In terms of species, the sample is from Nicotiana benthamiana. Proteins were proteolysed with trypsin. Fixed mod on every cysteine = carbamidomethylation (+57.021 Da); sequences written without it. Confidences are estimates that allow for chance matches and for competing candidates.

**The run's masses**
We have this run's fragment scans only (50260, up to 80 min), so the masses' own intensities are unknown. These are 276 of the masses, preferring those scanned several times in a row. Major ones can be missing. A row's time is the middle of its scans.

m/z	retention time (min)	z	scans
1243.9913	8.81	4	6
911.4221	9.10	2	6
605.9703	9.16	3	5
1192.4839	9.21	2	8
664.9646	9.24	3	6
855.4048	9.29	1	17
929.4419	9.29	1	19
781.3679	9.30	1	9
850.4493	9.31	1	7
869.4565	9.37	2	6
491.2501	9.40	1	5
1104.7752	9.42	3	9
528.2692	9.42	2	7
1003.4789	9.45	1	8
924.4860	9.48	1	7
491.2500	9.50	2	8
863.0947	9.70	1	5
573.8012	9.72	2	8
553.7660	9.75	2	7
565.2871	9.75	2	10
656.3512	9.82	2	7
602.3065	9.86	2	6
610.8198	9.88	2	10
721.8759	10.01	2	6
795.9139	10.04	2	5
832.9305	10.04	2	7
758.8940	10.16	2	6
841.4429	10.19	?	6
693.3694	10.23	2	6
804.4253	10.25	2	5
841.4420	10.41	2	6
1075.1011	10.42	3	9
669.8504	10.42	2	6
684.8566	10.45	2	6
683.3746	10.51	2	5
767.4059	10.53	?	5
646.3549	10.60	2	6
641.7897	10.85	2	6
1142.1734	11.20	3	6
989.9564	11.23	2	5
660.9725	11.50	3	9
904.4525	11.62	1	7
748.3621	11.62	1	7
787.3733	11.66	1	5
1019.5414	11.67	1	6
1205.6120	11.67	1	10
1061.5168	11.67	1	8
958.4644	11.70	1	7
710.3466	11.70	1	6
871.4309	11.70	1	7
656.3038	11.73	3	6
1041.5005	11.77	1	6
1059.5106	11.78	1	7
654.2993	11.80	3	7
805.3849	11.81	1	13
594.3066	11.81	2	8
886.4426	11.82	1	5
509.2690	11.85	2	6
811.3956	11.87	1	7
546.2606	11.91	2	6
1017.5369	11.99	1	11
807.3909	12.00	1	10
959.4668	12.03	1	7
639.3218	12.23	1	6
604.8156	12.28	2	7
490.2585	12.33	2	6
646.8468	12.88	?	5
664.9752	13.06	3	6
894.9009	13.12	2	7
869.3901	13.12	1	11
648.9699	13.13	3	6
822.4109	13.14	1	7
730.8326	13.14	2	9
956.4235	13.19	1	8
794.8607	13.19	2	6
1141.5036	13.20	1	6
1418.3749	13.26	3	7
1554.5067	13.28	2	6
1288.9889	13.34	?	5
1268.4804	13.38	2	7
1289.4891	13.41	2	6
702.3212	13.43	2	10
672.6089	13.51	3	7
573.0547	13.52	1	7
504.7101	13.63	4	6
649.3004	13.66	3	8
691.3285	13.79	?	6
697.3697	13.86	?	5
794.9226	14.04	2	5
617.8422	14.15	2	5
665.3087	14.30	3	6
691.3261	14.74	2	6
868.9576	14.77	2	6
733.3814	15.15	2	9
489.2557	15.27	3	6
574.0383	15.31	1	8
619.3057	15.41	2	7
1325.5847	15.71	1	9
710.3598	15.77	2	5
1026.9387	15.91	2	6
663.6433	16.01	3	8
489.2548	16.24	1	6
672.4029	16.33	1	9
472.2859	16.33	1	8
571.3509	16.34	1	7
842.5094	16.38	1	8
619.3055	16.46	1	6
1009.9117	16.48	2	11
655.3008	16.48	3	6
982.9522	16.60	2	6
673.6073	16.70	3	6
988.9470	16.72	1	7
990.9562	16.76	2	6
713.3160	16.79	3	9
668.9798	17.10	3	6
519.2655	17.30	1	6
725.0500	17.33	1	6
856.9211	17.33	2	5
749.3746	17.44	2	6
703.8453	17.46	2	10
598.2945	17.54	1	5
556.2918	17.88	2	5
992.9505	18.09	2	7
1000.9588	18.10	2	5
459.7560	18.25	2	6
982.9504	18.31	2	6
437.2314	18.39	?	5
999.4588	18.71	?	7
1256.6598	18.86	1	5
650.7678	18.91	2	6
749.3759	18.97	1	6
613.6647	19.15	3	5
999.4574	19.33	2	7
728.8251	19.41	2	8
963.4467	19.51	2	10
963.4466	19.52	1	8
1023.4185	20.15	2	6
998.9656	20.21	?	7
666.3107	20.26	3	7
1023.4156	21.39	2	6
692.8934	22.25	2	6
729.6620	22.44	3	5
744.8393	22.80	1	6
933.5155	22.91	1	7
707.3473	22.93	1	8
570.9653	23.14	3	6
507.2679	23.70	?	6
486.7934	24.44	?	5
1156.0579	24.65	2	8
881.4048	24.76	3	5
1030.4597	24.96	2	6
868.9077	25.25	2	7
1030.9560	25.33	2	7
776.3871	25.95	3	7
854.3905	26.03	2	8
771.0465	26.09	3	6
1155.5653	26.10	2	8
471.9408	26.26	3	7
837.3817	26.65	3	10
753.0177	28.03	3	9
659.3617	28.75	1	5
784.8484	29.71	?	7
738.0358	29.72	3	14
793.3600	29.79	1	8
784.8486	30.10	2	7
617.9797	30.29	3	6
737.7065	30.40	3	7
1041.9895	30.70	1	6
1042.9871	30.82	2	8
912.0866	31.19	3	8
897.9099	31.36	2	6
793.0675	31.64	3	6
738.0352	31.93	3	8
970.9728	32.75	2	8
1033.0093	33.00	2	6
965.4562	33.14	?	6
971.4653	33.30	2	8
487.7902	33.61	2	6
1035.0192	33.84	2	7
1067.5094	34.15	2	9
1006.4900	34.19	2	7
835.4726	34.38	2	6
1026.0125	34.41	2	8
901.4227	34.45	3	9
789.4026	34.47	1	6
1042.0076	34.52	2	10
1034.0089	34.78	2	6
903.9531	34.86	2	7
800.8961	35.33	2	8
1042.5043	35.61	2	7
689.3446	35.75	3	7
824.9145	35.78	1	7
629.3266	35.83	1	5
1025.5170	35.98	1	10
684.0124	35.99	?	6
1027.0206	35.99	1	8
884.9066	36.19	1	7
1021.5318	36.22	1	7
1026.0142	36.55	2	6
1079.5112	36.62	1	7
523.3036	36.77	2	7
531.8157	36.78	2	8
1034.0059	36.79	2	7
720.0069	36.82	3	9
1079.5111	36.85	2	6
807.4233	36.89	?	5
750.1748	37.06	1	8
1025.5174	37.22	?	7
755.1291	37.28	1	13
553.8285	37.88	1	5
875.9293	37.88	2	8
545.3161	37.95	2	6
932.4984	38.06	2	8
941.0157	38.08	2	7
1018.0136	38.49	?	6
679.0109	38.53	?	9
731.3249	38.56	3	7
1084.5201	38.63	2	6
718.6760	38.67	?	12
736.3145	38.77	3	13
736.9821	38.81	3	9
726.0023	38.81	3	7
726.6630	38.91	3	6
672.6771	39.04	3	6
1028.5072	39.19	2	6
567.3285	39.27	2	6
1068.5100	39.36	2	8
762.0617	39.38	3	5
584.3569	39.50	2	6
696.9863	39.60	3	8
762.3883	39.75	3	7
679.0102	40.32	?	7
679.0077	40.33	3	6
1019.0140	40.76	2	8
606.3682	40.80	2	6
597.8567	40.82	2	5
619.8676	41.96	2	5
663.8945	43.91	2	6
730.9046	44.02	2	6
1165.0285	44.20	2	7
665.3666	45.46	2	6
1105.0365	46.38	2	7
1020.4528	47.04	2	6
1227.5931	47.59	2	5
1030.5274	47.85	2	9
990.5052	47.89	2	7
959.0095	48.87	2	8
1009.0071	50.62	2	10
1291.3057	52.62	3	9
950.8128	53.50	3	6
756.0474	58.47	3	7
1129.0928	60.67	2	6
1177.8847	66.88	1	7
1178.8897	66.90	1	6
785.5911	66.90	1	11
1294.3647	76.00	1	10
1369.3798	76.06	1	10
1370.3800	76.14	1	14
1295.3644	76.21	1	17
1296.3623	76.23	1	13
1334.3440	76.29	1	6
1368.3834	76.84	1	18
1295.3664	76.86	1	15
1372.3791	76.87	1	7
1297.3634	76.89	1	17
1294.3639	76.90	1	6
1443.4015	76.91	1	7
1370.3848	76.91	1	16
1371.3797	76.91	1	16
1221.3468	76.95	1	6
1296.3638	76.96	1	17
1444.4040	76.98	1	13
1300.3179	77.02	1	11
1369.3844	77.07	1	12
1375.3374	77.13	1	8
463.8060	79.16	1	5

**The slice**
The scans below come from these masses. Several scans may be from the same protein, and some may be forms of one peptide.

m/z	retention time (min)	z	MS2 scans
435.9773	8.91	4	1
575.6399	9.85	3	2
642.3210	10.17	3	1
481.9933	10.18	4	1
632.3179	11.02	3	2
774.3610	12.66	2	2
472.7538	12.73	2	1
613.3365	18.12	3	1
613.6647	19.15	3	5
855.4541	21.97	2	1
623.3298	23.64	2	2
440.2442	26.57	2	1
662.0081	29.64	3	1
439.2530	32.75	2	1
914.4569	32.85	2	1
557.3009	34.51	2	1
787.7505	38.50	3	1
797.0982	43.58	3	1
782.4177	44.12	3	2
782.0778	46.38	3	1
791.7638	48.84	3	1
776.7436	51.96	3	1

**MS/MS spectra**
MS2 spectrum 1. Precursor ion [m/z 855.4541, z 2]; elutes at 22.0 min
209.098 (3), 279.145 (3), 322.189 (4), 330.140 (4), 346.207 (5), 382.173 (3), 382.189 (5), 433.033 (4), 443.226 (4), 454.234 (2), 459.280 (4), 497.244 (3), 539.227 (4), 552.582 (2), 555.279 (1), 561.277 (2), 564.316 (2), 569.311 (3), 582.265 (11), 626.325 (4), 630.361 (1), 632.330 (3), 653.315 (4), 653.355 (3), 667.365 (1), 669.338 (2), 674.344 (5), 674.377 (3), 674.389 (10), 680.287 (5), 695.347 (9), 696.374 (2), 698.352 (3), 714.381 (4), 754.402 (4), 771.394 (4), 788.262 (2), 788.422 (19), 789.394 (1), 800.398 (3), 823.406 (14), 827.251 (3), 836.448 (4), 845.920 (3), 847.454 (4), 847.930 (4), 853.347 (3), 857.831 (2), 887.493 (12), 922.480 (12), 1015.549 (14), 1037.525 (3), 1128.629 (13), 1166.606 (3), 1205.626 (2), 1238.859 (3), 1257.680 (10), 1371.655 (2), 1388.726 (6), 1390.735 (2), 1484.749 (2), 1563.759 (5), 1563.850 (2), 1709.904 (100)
Annotated peaks: 346.21 [y(3)+]; 674.39 [y(7)+]; 788.42 [y(8)+]; 887.49 [y(9)+]; 1015.55 [y(10)+]; 1128.63 [y(11)+]; 1257.68 [y(12)+]; 1388.73 [y(13)+]; 322.19 [b(3)+]; 582.27 [b(5)+]; 695.35 [b(6)+]; 823.41 [b(7)+]; 922.48 [b(8)+]; 771.39 [y(8)-NH3+]; 1484.75 [y(14)-NH3+]; 674.34 [b(13)-NH3++]; 1709.90 [parent+]; 330.14 [int. NGGT]; 382.19 [int. HLM]
First choice: AHLMEIQVNGGTIAQK (99%)

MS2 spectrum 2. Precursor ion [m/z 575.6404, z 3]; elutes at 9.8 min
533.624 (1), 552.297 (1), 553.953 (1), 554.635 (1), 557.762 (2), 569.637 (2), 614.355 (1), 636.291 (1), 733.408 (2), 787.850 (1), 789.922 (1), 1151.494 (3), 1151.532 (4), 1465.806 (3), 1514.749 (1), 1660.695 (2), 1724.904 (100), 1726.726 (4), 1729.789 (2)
Annotated peaks: 614.36 [y(11)++]; 1465.81 [y(13)+]; 733.41 [y(13)++]; 789.92 [b(15)++]; 569.64 [parent-H2O+++]; 1724.90 [parent+]
First choice: AGMTHIVRDVEKPGSK (60%)

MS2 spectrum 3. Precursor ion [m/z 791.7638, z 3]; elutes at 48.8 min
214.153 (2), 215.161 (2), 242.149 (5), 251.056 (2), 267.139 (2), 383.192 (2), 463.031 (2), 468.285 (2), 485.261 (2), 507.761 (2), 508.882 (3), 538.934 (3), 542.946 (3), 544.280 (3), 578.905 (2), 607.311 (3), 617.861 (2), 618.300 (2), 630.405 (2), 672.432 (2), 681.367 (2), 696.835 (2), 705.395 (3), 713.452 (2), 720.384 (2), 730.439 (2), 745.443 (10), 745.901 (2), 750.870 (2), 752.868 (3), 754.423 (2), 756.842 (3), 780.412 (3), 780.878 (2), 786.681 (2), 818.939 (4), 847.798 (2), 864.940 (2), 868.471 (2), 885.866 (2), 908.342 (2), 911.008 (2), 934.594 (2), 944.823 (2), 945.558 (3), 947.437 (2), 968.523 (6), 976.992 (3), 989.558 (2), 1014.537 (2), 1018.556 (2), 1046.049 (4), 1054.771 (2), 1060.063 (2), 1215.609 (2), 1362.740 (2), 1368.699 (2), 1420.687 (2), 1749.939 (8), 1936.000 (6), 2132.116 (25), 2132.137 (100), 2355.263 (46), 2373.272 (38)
Annotated peaks: 745.44 [y(7)+]; 989.56 [y(9)+]; 681.37 [y(12)++]; 818.94 [y(14)++]; 1749.94 [y(15)+]; 911.01 [y(16)++]; 1936.00 [y(17)+]; 968.52 [y(17)++]; 2132.14 [y(19)+]; 242.15 [b(2)+]; 1215.61 [y(11)-H2O+]; 607.31 [b(6)-NH3+]; 720.38 [b(7)-NH3+]; 976.99 [b(17)-NH3++]; 214.15 [a(2)+]; 2373.27 [parent+]; 383.19 [int. PVDA]
First choice: QIPVDAIFQKDEMIDIIGVTK (90%)

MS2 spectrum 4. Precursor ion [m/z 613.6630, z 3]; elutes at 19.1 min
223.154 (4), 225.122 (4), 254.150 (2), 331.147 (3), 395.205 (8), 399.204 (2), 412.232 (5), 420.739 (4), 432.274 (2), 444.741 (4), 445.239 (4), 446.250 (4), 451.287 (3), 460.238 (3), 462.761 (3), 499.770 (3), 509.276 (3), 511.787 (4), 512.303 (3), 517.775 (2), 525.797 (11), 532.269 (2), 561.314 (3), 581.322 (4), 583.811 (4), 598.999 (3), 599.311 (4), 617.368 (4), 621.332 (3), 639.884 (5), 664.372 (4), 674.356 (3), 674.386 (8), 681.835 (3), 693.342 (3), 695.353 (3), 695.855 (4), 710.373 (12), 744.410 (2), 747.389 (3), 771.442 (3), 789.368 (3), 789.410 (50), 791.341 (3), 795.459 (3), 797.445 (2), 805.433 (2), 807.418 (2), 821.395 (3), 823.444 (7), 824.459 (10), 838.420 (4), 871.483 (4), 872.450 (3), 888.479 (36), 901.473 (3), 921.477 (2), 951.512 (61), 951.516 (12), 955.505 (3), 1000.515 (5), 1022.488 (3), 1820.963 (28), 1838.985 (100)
Annotated peaks: 617.37 [y(6)+]; 674.39 [y(7)+]; 789.41 [y(8)+]; 395.21 [y(8)++]; 888.48 [y(9)+]; 444.74 [y(9)++]; 695.35 [y(13)++]; 581.32 [b(5)+]; 710.37 [b(6)+]; 823.44 [b(7)+]; 412.23 [b(7)++]; 951.51 [b(8)+]; 525.80 [b(9)++]; 747.39 [b(14)++]; 499.77 [y(10)-H2O++]; 621.33 [y(12)-NH3++]; 432.27 [b(4)-H2O+]; 693.34 [b(6)-NH3+]; 805.43 [b(7)-H2O+]; 681.84 [b(13)-H2O++]; 838.42 [b(16)-NH3++]; 795.46 [a(7)+]; 1838.99 [parent+]; 445.24 [y(9)++ M+1]; 695.86 [y(13)++ M+1]
First choice: KAHLMEIQVN(deam)GGTIAQK (99%)

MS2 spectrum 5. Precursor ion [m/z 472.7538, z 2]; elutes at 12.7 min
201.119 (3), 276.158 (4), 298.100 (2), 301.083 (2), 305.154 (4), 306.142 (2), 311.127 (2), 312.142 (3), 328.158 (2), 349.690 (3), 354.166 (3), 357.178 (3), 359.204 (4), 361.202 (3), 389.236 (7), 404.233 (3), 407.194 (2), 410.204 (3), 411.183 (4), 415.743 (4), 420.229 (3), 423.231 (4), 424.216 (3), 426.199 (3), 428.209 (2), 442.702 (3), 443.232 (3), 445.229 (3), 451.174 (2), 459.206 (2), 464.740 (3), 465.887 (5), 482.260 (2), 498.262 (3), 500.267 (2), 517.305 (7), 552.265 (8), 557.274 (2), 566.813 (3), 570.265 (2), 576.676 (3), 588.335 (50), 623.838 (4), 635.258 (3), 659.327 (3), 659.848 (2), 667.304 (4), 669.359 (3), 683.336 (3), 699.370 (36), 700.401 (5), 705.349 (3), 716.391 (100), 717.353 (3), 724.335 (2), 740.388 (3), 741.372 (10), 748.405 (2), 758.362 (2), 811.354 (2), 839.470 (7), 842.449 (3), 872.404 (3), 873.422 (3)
Annotated peaks: 276.16 [y(2)+]; 389.24 [y(3)+]; 517.31 [y(4)+]; 588.34 [y(5)+]; 716.39 [y(6)+]; 357.18 [b(3)+]; 428.21 [b(4)+]; 669.36 [b(6)+]; 500.27 [y(4)-NH3+]; 699.37 [y(6)-NH3+]; 349.69 [y(6)-H2O++]; 410.20 [b(4)-H2O+]; 411.18 [b(4)-NH3+]
First choice: DIQAQLEK (98%)

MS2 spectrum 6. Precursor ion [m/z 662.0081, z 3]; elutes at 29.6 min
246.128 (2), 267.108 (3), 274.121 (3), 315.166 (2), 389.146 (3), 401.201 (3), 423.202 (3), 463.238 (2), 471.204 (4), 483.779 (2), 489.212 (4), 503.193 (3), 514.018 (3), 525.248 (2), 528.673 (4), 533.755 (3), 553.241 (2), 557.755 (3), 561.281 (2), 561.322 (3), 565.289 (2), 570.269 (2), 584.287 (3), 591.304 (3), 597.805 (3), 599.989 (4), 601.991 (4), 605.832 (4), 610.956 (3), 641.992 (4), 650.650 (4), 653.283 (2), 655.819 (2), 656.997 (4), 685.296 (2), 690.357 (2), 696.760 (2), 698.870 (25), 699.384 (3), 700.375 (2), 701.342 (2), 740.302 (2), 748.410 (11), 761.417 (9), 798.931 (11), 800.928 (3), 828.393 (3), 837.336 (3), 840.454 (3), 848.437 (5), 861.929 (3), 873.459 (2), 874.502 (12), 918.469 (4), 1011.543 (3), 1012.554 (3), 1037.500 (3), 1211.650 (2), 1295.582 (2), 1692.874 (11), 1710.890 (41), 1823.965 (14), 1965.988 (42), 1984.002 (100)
Annotated peaks: 761.42 [y(6)+]; 874.50 [y(7)+]; 1011.54 [y(8)+]; 605.83 [y(10)++]; 698.87 [y(11)++]; 748.41 [y(12)++]; 798.93 [y(13)++]; 1710.89 [y(14)+]; 1823.97 [y(15)+]; 274.12 [b(2)+]; 489.21 [b(4)+]; 655.82 [b(11)++]; 690.36 [y(11)-NH3++]; 1692.87 [y(14)-H2O+]; 471.20 [b(4)-H2O+]; 570.27 [b(5)-H2O+]; 246.13 [a(2)+]; 1984.00 [parent+]; 315.17 [int. NTV]; 1012.55 [y(8)+ M+1]
First choice: CLNTVWAQHLSEELKR (99%)

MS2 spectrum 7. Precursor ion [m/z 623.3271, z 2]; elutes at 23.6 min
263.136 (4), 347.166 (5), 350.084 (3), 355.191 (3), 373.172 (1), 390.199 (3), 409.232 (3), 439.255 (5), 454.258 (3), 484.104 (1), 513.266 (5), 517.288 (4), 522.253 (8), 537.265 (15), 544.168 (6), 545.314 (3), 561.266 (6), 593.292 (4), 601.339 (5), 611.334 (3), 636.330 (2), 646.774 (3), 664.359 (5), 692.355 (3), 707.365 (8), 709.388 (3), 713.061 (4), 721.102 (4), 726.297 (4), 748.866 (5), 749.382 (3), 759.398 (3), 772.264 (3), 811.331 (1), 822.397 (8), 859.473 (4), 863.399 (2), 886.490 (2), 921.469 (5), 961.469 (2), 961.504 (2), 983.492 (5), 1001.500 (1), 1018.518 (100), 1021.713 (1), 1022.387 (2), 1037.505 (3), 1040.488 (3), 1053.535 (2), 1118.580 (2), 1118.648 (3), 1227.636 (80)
Annotated peaks: 390.20 [y(3)+]; 537.27 [y(4)+]; 636.33 [y(5)+]; 707.37 [y(6)+]; 822.40 [y(7)+]; 921.47 [y(8)+]; 1018.52 [y(9)+]; 709.39 [b(7)+]; 373.17 [y(3)-NH3+]; 1001.50 [y(9)-NH3+]; 522.25 [b(5)-NH3+]; 593.29 [b(6)-NH3+]; 692.36 [b(7)-NH3+]
First choice: QVPVDAVFQKD (99%)

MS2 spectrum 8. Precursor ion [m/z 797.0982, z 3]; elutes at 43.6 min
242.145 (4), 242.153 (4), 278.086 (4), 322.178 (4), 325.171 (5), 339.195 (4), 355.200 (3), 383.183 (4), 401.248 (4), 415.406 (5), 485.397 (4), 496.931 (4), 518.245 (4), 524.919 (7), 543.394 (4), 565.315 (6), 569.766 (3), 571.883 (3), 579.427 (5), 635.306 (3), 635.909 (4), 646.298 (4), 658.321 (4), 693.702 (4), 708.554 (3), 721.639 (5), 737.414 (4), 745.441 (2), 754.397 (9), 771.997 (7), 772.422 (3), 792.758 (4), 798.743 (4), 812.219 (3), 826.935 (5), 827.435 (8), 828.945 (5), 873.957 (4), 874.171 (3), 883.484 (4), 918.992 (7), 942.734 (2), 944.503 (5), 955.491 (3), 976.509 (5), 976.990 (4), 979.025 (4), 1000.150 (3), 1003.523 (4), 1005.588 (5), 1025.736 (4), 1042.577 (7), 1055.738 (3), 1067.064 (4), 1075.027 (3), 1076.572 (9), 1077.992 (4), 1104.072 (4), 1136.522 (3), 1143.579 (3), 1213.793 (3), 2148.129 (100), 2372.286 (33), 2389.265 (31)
Against scan 3, this peptide measures about 16.00 Da heavier. The peaks in common include scan 3's b(2)+ and y(7)+. Shifted by that mass, divided by the ion's charge: that scan's y(14)++ to 826.94, y(16)++ to 918.99, y(17)++ to 976.51, y(19)+ to 2148.13.
Annotated peaks: 745.44 [y(7)+]; 826.94 [y(14)++]; 883.48 [y(15)++]; 918.99 [y(16)++]; 976.51 [y(17)++]; 2148.13 [y(19)+]; 242.15 [b(2)+]; 737.41 [b(7)+]; 944.50 [y(17)-CH4SO++]; 322.18 [b(3)-NH3+]; 2389.27 [parent+]; 827.44 [y(14)++ M+1]
First choice: QIPVDAIFQKDEM(ox)IDIIGVTK (90%)

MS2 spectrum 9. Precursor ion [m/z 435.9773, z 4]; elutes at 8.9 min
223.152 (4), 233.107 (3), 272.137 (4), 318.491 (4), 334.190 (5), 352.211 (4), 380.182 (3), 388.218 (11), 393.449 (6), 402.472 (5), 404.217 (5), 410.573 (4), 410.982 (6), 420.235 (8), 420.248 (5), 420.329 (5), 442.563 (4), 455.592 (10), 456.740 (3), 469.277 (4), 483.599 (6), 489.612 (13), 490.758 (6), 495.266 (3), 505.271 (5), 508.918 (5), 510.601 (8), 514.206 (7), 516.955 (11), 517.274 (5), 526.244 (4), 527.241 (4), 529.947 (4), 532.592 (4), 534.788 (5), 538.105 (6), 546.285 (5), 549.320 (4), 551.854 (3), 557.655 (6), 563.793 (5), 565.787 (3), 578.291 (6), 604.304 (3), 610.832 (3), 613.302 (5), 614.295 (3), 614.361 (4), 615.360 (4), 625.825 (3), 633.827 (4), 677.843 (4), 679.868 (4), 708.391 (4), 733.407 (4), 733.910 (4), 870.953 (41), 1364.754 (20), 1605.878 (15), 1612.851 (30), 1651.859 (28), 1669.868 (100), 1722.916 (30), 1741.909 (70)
Annotated peaks: 388.22 [y(4)+]; 614.36 [y(11)++]; 1364.75 [y(12)+]; 455.59 [y(12)+++]; 733.41 [y(13)++]; 1612.85 [y(14)+]; 1669.87 [y(15)+]; 514.21 [b(5)+]; 613.30 [b(11)++]; 1651.86 [y(15)-H2O+]; 870.95 [parent++]; 733.91 [y(13)++ M+1]
First choice: AGM(ox)THIVRDVEKPGSK (90%)

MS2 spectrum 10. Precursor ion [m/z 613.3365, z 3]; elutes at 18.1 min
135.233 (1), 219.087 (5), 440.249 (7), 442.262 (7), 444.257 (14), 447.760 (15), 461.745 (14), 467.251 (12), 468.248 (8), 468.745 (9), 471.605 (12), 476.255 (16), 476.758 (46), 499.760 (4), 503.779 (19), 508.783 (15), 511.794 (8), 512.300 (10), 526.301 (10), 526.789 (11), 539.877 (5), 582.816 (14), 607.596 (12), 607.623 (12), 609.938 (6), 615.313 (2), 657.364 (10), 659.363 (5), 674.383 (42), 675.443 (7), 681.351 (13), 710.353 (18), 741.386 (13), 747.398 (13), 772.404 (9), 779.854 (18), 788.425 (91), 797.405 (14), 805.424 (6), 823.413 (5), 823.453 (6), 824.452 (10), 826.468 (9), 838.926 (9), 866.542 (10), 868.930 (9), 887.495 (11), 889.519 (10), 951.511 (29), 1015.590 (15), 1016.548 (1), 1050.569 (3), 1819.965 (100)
Relative to scan 4, the neutral mass is about 0.98 Da lighter. Recurring here: scan 4's b(7)+, b(8)+ and y(7)+. Shifted by that mass, divided by the ion's charge: scan 4's y(8)+ to 788.43, y(9)+ to 887.50, y(9)++ to 444.26.
Annotated peaks: 674.38 [y(7)+]; 788.43 [y(8)+]; 887.50 [y(9)+]; 444.26 [y(9)++]; 710.35 [b(6)+]; 823.45 [b(7)+]; 951.51 [b(8)+]; 476.26 [b(8)++]; 1050.57 [b(9)+]; 582.82 [b(10)++]; 442.26 [y(4)-NH3+]; 657.36 [y(7)-NH3+]; 499.76 [y(10)-NH3++]; 805.42 [b(7)-H2O+]; 467.25 [b(8)-H2O++]; 681.35 [b(13)-H2O++]
First choice: KAHLMEIQVNGGTIAQK (90%)

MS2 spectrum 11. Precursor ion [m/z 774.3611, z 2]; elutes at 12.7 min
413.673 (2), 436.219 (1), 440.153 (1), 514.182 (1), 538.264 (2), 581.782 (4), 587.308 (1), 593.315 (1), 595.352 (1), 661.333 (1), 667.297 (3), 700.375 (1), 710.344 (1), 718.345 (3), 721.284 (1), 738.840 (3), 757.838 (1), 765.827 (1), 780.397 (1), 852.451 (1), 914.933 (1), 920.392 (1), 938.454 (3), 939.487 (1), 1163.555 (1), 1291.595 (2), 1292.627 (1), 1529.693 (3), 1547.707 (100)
Annotated peaks: 667.30 [y(5)+]; 780.40 [y(6)+]; 938.45 [y(8)+]; 538.26 [y(9)++]; 581.78 [y(10)++]; 1291.60 [y(11)+]; 738.84 [y(13)++]; 1547.71 [parent+]
First choice: AGQESHSAITEFDR (90%)

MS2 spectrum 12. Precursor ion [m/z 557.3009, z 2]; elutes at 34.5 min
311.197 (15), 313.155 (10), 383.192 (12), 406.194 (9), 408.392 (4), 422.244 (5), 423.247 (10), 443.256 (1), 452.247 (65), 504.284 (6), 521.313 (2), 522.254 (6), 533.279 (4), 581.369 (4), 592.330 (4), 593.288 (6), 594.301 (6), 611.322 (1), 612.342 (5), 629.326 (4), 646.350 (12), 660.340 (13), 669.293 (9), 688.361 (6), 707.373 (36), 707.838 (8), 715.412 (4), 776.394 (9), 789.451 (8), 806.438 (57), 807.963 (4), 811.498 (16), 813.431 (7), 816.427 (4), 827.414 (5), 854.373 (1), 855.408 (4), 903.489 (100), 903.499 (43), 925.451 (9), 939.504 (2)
Annotated peaks: 422.24 [y(3)+]; 521.31 [y(4)+]; 707.37 [y(6)+]; 806.44 [y(7)+]; 903.49 [y(8)+]; 452.25 [y(8)++]; 522.25 [b(5)+]; 593.29 [b(6)+]; 504.28 [y(4)-NH3+]; 383.19 [int. PVDA]; 629.33 [int. PVDAVF]
First choice: (pyro)-QVPVDAVFQK (99%)

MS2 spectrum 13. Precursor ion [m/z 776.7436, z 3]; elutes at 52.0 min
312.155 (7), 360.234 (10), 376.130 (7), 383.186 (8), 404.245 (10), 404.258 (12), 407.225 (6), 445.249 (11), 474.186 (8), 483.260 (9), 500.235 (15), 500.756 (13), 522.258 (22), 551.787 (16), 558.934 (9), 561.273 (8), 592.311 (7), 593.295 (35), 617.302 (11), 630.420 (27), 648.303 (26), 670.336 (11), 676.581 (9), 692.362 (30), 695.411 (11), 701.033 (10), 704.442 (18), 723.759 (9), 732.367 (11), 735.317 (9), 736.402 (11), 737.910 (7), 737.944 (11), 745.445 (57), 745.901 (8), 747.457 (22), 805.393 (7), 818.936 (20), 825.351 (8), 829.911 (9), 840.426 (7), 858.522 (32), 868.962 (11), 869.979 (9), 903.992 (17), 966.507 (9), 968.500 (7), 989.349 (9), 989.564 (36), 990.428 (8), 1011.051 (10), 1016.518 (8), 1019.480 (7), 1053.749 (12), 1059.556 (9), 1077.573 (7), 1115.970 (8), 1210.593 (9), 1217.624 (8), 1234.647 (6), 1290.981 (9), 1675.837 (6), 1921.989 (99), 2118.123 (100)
Relative to scan 12, this peptide measures about 1214.62 Da heavier. Recurring here: that scan's b(5)+ and b(6)+. Moved by the same mass, divided by the ion's charge: that scan's y(6)+ to 1921.99 (y(17)+ here), y(8)+ to 2118.12 (y(19)+ here), y(8)++ to 1059.56 (y(19)++ here).
Annotated peaks: 404.25 [y(4)+]; 630.42 [y(6)+]; 745.45 [y(7)+]; 858.52 [y(8)+]; 989.56 [y(9)+]; 818.94 [y(14)++]; 903.99 [y(16)++]; 1921.99 [y(17)+]; 1011.05 [y(18)++]; 2118.12 [y(19)+]; 1059.56 [y(19)++]; 407.23 [b(4)+]; 522.26 [b(5)+]; 593.30 [b(6)+]; 692.36 [b(7)+]; 1210.59 [b(11)+]; 670.34 [b(12)++]; 736.40 [y(13)-H2O++]; 1077.57 [b(10)-H2O+]; 312.16 [int. PVD]
First choice: (pyro)-QVPVDAVFQKDEMIDIIGVTK (99%)

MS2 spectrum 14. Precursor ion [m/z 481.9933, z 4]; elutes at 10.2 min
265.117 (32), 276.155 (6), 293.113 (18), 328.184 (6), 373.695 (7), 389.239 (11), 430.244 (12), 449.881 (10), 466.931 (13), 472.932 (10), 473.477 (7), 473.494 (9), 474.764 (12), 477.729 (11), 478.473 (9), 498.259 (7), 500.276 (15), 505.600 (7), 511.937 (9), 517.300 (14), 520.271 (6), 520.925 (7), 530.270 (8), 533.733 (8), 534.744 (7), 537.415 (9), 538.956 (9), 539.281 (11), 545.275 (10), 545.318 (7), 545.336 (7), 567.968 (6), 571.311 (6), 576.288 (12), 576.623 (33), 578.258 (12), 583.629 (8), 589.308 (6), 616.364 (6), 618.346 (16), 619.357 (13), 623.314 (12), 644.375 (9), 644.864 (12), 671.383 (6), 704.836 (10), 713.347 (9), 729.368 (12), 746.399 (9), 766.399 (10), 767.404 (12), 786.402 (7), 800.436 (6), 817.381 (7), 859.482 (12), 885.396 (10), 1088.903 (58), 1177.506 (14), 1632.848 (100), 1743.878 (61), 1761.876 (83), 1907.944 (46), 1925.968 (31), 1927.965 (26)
Annotated peaks: 276.16 [y(2)+]; 389.24 [y(3)+]; 517.30 [y(4)+]; 618.35 [y(5)+]; 746.40 [y(6)+]; 859.48 [y(7)+]; 430.24 [y(7)++]; 644.38 [y(11)++]; 472.93 [y(12)+++]; 766.40 [y(13)++]; 1632.85 [y(14)+]; 1761.88 [y(15)+]; 293.11 [b(2)+]; 533.73 [b(9)++]; 704.84 [b(12)++]; 500.28 [y(4)-NH3+]; 729.37 [y(6)-NH3+]; 1743.88 [y(15)-H2O+]; 265.12 [a(2)+]; 477.73 [parent-NH3++++]
First choice: YETDEGKKDIQTQLEK (99%)

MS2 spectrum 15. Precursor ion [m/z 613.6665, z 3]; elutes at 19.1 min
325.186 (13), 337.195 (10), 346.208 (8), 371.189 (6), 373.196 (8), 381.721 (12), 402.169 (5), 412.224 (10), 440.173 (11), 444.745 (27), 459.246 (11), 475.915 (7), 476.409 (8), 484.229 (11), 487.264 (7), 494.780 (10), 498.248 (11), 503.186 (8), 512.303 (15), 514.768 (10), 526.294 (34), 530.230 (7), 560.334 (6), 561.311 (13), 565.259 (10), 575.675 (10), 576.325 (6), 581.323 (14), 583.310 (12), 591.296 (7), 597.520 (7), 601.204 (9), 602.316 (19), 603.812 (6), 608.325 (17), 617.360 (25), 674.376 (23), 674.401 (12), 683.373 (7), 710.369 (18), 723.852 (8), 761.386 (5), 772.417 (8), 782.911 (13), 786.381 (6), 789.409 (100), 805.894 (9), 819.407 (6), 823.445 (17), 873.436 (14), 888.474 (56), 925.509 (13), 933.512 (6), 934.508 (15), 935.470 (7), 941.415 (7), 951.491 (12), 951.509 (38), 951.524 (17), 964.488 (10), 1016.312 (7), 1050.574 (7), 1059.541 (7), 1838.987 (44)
Same precursor as scan 4 and at about the same time. The peaks in common include scan 4's b(7)+, b(7)++, b(8)+, y(6)+, y(7)+, y(8)+, y(9)+ and y(9)++.
Annotated peaks: 346.21 [y(3)+]; 560.33 [y(5)+]; 617.36 [y(6)+]; 674.38 [y(7)+]; 789.41 [y(8)+]; 888.47 [y(9)+]; 444.75 [y(9)++]; 337.20 [b(3)+]; 581.32 [b(5)+]; 710.37 [b(6)+]; 823.45 [b(7)+]; 412.22 [b(7)++]; 951.51 [b(8)+]; 1050.57 [b(9)+]; 583.31 [b(10)++]; 782.91 [b(15)++]; 933.51 [b(8)-H2O+]; 1838.99 [parent+]; 371.19 [int. EIQ]
First choice: KAHLMEIQVN(deam)GGTIAQK (99%)

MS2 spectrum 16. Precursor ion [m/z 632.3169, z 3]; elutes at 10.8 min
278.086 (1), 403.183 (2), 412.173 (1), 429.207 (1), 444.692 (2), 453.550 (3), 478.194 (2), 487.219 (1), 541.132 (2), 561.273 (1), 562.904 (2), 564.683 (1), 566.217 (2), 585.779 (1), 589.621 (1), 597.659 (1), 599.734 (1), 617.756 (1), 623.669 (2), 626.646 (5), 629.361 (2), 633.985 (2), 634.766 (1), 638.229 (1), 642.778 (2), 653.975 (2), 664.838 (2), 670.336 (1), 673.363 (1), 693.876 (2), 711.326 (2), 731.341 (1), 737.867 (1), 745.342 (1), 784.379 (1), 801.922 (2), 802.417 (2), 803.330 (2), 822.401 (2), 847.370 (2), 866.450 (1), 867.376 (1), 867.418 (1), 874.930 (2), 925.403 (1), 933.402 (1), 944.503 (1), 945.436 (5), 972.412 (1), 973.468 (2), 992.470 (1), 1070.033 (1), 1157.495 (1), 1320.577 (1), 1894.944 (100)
Annotated peaks: 944.50 [y(8)+]; 629.36 [y(11)++]; 693.88 [y(12)++]; 801.92 [y(14)++]; 866.45 [y(15)++]; 638.23 [b(5)+]; 412.17 [b(7)++]; 874.93 [b(15)++]; 745.34 [b(13)-NH3++]; 626.65 [parent-NH3+++]; 1894.94 [parent+]; 802.42 [y(14)++ M+1]
First choice: YETDEGKKDIQAQLEK (90%)

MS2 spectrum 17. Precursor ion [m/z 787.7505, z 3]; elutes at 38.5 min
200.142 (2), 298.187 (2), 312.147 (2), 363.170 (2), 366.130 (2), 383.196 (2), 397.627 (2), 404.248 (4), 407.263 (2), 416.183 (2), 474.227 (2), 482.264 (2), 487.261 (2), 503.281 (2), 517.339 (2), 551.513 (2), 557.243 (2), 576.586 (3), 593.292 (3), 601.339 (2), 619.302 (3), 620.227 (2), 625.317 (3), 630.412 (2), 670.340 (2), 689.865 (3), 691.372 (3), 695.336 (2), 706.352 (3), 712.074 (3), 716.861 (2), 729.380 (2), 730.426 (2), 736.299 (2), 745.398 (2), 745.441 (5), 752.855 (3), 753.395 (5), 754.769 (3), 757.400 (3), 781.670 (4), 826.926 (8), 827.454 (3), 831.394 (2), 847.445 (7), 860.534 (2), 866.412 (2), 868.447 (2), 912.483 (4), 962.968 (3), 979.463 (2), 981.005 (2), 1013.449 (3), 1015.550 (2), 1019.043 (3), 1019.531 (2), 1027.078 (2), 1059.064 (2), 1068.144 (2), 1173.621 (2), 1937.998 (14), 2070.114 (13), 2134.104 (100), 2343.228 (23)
Against scan 13, this peptide measures about 33.02 Da heavier. Recurring here: scan 13's y(4)+, y(6)+ and y(7)+.
Annotated peaks: 404.25 [y(4)+]; 517.34 [y(5)+]; 630.41 [y(6)+]; 745.44 [y(7)+]; 503.28 [y(9)++]; 625.32 [y(11)++]; 753.40 [y(13)++]; 826.93 [y(14)++]; 1938.00 [y(17)+]; 2134.10 [y(19)+]; 866.41 [b(15)++]; 593.29 [b(6)-NH3+]; 691.37 [b(7)-H2O+]; 200.14 [a(2)+]
First choice: QVPVDAVFQKDEM(ox)IDIIGVTK (99%)

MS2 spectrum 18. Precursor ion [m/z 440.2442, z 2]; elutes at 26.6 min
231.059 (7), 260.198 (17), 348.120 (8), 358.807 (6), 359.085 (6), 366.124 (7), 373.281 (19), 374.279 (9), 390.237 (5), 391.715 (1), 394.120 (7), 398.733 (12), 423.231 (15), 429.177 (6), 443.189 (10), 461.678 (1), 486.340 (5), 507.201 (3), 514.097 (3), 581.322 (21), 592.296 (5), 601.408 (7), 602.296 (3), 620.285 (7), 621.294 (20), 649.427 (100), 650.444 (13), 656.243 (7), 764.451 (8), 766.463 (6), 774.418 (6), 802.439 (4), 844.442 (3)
Annotated peaks: 260.20 [y(2)+]; 373.28 [y(3)+]; 649.43 [y(5)+]; 764.45 [y(6)+]; 231.06 [b(2)+]; 394.12 [b(3)+]; 507.20 [b(4)+]; 620.29 [b(5)+]; 366.12 [a(3)+]; 592.30 [a(5)+]; 390.24 [int. YLL]
First choice: DDYLLIK (98%)

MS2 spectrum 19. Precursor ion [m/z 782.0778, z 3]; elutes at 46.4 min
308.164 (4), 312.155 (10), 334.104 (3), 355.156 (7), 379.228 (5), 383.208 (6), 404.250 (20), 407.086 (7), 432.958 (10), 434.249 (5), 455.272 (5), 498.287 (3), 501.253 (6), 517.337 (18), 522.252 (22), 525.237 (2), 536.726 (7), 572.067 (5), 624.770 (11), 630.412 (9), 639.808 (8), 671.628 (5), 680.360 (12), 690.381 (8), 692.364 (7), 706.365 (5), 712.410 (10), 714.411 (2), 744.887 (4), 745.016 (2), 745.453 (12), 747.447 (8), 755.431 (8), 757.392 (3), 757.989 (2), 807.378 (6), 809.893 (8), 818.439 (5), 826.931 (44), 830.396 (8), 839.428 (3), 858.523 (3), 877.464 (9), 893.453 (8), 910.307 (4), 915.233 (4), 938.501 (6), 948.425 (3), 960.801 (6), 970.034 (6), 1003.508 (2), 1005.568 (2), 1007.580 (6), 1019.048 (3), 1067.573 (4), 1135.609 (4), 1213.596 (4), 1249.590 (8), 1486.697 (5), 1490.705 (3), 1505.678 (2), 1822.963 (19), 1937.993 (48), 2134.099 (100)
Compared with scan 13, the neutral mass is about 16.00 Da heavier. Shared peaks include that scan's b(5)+, b(7)+, y(4)+, y(6)+, y(7)+ and y(8)+. Moved by the same mass, divided by the ion's charge: scan 13's y(9)+ to 1005.57, y(14)++ to 826.93, y(17)+ to 1937.99, y(18)++ to 1019.05, y(19)+ to 2134.10.
Annotated peaks: 404.25 [y(4)+]; 517.34 [y(5)+]; 630.41 [y(6)+]; 745.45 [y(7)+]; 858.52 [y(8)+]; 1005.57 [y(9)+]; 826.93 [y(14)++]; 1822.96 [y(16)+]; 1937.99 [y(17)+]; 1019.05 [y(18)++]; 2134.10 [y(19)+]; 1067.57 [y(19)++]; 308.16 [b(3)+]; 522.25 [b(5)+]; 692.36 [b(7)+]; 839.43 [b(8)+]; 1486.70 [b(13)+]; 680.36 [y(12)-H2O++]; 744.89 [y(13)-NH3++]; 312.16 [int. PVD]
First choice: (pyro)-QVPVDAVFQKDEM(ox)IDIIGVTK (99%)

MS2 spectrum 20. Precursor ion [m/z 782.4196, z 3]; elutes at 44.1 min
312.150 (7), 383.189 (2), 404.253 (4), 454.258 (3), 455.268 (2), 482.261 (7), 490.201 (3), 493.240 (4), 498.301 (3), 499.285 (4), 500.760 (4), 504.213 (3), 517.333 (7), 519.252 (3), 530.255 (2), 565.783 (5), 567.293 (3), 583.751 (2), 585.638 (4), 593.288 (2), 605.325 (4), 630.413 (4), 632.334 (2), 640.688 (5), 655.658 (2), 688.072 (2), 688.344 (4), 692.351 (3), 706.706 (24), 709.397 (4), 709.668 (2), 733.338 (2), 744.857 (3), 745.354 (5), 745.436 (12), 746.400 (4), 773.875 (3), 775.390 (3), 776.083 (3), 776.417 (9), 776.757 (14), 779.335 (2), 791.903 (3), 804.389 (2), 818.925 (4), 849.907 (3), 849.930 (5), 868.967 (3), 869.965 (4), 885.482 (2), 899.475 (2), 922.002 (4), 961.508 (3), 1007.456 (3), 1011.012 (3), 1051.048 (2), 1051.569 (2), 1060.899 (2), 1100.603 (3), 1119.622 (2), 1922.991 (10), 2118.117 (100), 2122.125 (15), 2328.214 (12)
Against scan 17, this peptide measures about 15.99 Da lighter. The peaks in common include that scan's y(4)+, y(5)+, y(6)+ and y(7)+. Shifted by that mass, divided by the ion's charge: scan 17's y(14)++ to 818.93, y(19)+ to 2118.12.
Annotated peaks: 404.25 [y(4)+]; 517.33 [y(5)+]; 630.41 [y(6)+]; 745.44 [y(7)+]; 818.93 [y(14)++]; 961.51 [y(17)++]; 2118.12 [y(19)+]; 706.71 [y(19)+++]; 709.40 [b(7)+]; 1100.60 [y(10)-H2O+]; 1051.05 [y(19)-NH3++]; 593.29 [b(6)-NH3+]; 692.35 [b(7)-NH3+]; 605.33 [b(11)-H2O++]; 791.90 [b(14)-H2O++]; 849.91 [b(15)-NH3++]; 776.42 [parent-H2O+++]; 776.76 [parent-NH3+++]; 383.19 [int. PVDA]; 482.26 [int. PVDAV]; 504.21 [int. KDEM]; 519.25 [int. FQKD]
First choice: QVPVDAVFQKDEMIDIIGVTK (90%)

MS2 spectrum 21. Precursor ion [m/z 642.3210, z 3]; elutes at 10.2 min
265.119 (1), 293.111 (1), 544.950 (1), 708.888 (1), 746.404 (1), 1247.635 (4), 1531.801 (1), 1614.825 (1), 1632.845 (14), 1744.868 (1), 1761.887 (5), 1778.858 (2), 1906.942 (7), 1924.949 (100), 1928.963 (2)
Same neutral mass as scan 14, at another charge and at about the same time. Recurring here: scan 14's b(2)+, y(6)+, y(14)+ and y(15)+.
Annotated peaks: 746.40 [y(6)+]; 708.89 [y(12)++]; 1531.80 [y(13)+]; 1632.85 [y(14)+]; 544.95 [y(14)+++]; 1761.89 [y(15)+]; 293.11 [b(2)+]; 1778.86 [b(15)+]; 1614.83 [y(14)-H2O+]; 1744.87 [y(15)-NH3+]; 265.12 [a(2)+]; 1924.95 [parent+]
First choice: YETDEGKKDIQTQLEK (90%)

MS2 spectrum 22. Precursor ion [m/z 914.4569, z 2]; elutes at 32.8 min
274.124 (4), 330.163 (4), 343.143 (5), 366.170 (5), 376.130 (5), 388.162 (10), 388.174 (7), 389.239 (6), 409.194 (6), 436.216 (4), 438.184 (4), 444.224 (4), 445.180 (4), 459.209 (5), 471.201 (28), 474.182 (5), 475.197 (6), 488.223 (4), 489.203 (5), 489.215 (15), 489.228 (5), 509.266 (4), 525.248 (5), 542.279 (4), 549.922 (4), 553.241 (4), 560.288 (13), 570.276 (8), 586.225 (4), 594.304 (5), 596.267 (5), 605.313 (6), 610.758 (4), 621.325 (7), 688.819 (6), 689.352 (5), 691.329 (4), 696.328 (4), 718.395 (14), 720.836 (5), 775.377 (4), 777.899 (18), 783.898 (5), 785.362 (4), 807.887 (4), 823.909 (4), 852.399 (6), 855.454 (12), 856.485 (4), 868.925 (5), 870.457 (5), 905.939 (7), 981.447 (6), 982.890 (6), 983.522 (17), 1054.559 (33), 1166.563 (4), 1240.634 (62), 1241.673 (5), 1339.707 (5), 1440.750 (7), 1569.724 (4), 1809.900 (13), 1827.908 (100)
Relative to scan 6, the neutral mass is about 156.10 Da lighter. Recurring here: scan 6's b(2)+ and b(4)+. Moved by the same mass: scan 6's y(6)+ to 605.31 (y(5)+ here), y(7)+ to 718.40 (y(6)+ here), y(8)+ to 855.45 (y(7)+ here).
Annotated peaks: 389.24 [y(3)+]; 605.31 [y(5)+]; 718.40 [y(6)+]; 855.45 [y(7)+]; 983.52 [y(8)+]; 1054.56 [y(9)+]; 1240.63 [y(10)+]; 1339.71 [y(11)+]; 1440.75 [y(12)+]; 777.90 [y(13)++]; 274.12 [b(2)+]; 388.16 [b(3)+]; 489.22 [b(4)+]; 471.20 [b(4)-H2O+]; 570.28 [b(5)-H2O+]; 905.94 [parent-NH3++]; 1827.91 [parent+]; 459.21 [int. LSEE]
First choice: CLNTVWAQHLSEELK (99%)

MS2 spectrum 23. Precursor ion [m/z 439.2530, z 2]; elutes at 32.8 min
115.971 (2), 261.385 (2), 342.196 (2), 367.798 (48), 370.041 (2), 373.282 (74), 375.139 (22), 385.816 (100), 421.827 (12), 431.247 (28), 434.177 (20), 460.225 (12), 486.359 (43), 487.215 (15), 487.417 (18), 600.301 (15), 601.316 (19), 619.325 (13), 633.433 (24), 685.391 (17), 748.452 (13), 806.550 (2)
Annotated peaks: 373.28 [y(3)+]; 486.36 [y(4)+]; 633.43 [y(5)+]; 748.45 [y(6)+]; 487.22 [b(4)-H2O+]; 600.30 [b(5)-H2O+]
First choice: EDFLLIK (75%)

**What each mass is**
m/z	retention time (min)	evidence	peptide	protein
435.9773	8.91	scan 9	AGM(ox)THIVRDVEKPGSK	60S ribosomal protein L3-like (A0A1U7UT44)
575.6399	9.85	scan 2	AGMTHIVRDVEKPGSK (uncertain)	60S ribosomal protein L3-like (A0A1U7UT44), if the peptide is right
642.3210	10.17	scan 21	YETDEGKKDIQTQLEK	a variant or close relative of 60S ribosomal protein L3-like (A0A1U7UT44)
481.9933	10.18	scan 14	YETDEGKKDIQTQLEK	a variant or close relative of 60S ribosomal protein L3-like (A0A1U7UT44)
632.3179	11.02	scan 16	YETDEGKKDIQAQLEK	60S ribosomal protein L3-like (A0A1U7UT44)
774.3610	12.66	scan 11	AGQESHSAITEFDR	a variant or close relative of 60S ribosomal protein L3-like (A0A1U7UT44)
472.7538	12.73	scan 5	DIQAQLEK	60S ribosomal protein L3-like (A0A1U7UT44)
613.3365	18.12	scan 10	KAHLMEIQVNGGTIAQK	60S ribosomal protein L3-like (A0A1U7UT44)
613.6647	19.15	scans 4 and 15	KAHLMEIQVN(deam)GGTIAQK	60S ribosomal protein L3-like (A0A1U7UT44)
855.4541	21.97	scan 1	AHLMEIQVNGGTIAQK	60S ribosomal protein L3-like (A0A1U7UT44)
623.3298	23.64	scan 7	QVPVDAVFQKD	a variant or close relative of 60S ribosomal protein L3-like (A0A1U7UT44)
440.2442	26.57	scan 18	DDYLLIK	a variant or close relative of 60S ribosomal protein L3-like (A0A1U7UT44)
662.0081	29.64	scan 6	CLNTVWAQHLSEELKR	60S ribosomal protein L3-like (A0A1U7UT44)
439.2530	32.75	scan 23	EDFLLIK (uncertain)	a variant or close relative of 60S ribosomal protein L3-like (A0A1U7UT44), if the peptide is right
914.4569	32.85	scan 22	CLNTVWAQHLSEELK	60S ribosomal protein L3-like (A0A1U7UT44)
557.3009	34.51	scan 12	(pyro)-QVPVDAVFQK	a variant or close relative of 60S ribosomal protein L3-like (A0A1U7UT44)
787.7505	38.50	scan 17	QVPVDAVFQKDEM(ox)IDIIGVTK	a variant or close relative of 60S ribosomal protein L3-like (A0A1U7UT44)
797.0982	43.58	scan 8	QIPVDAIFQKDEM(ox)IDIIGVTK	a variant or close relative of 60S ribosomal protein L3-like (A0A1U7UT44)
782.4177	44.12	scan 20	QVPVDAVFQKDEMIDIIGVTK	a variant or close relative of 60S ribosomal protein L3-like (A0A1U7UT44)
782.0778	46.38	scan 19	(pyro)-QVPVDAVFQKDEM(ox)IDIIGVTK	a variant or close relative of 60S ribosomal protein L3-like (A0A1U7UT44)
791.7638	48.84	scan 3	QIPVDAIFQKDEMIDIIGVTK	a variant or close relative of 60S ribosomal protein L3-like (A0A1U7UT44)
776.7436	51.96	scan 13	(pyro)-QVPVDAVFQKDEMIDIIGVTK	a variant or close relative of 60S ribosomal protein L3-like (A0A1U7UT44)

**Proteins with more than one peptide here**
- Scans 1, 3, 4, 5, 6, 7, 8, 9, 10, 11, 12, 13, 14, 15, 16, 17, 18, 19, 20, 21 and 22: 14 peptides of 60S ribosomal protein L3-like (LOC104211808, A0A1U7UT44, Nicotiana sylvestris) or of its close relatives. Scans 2 and 23 may belong here too.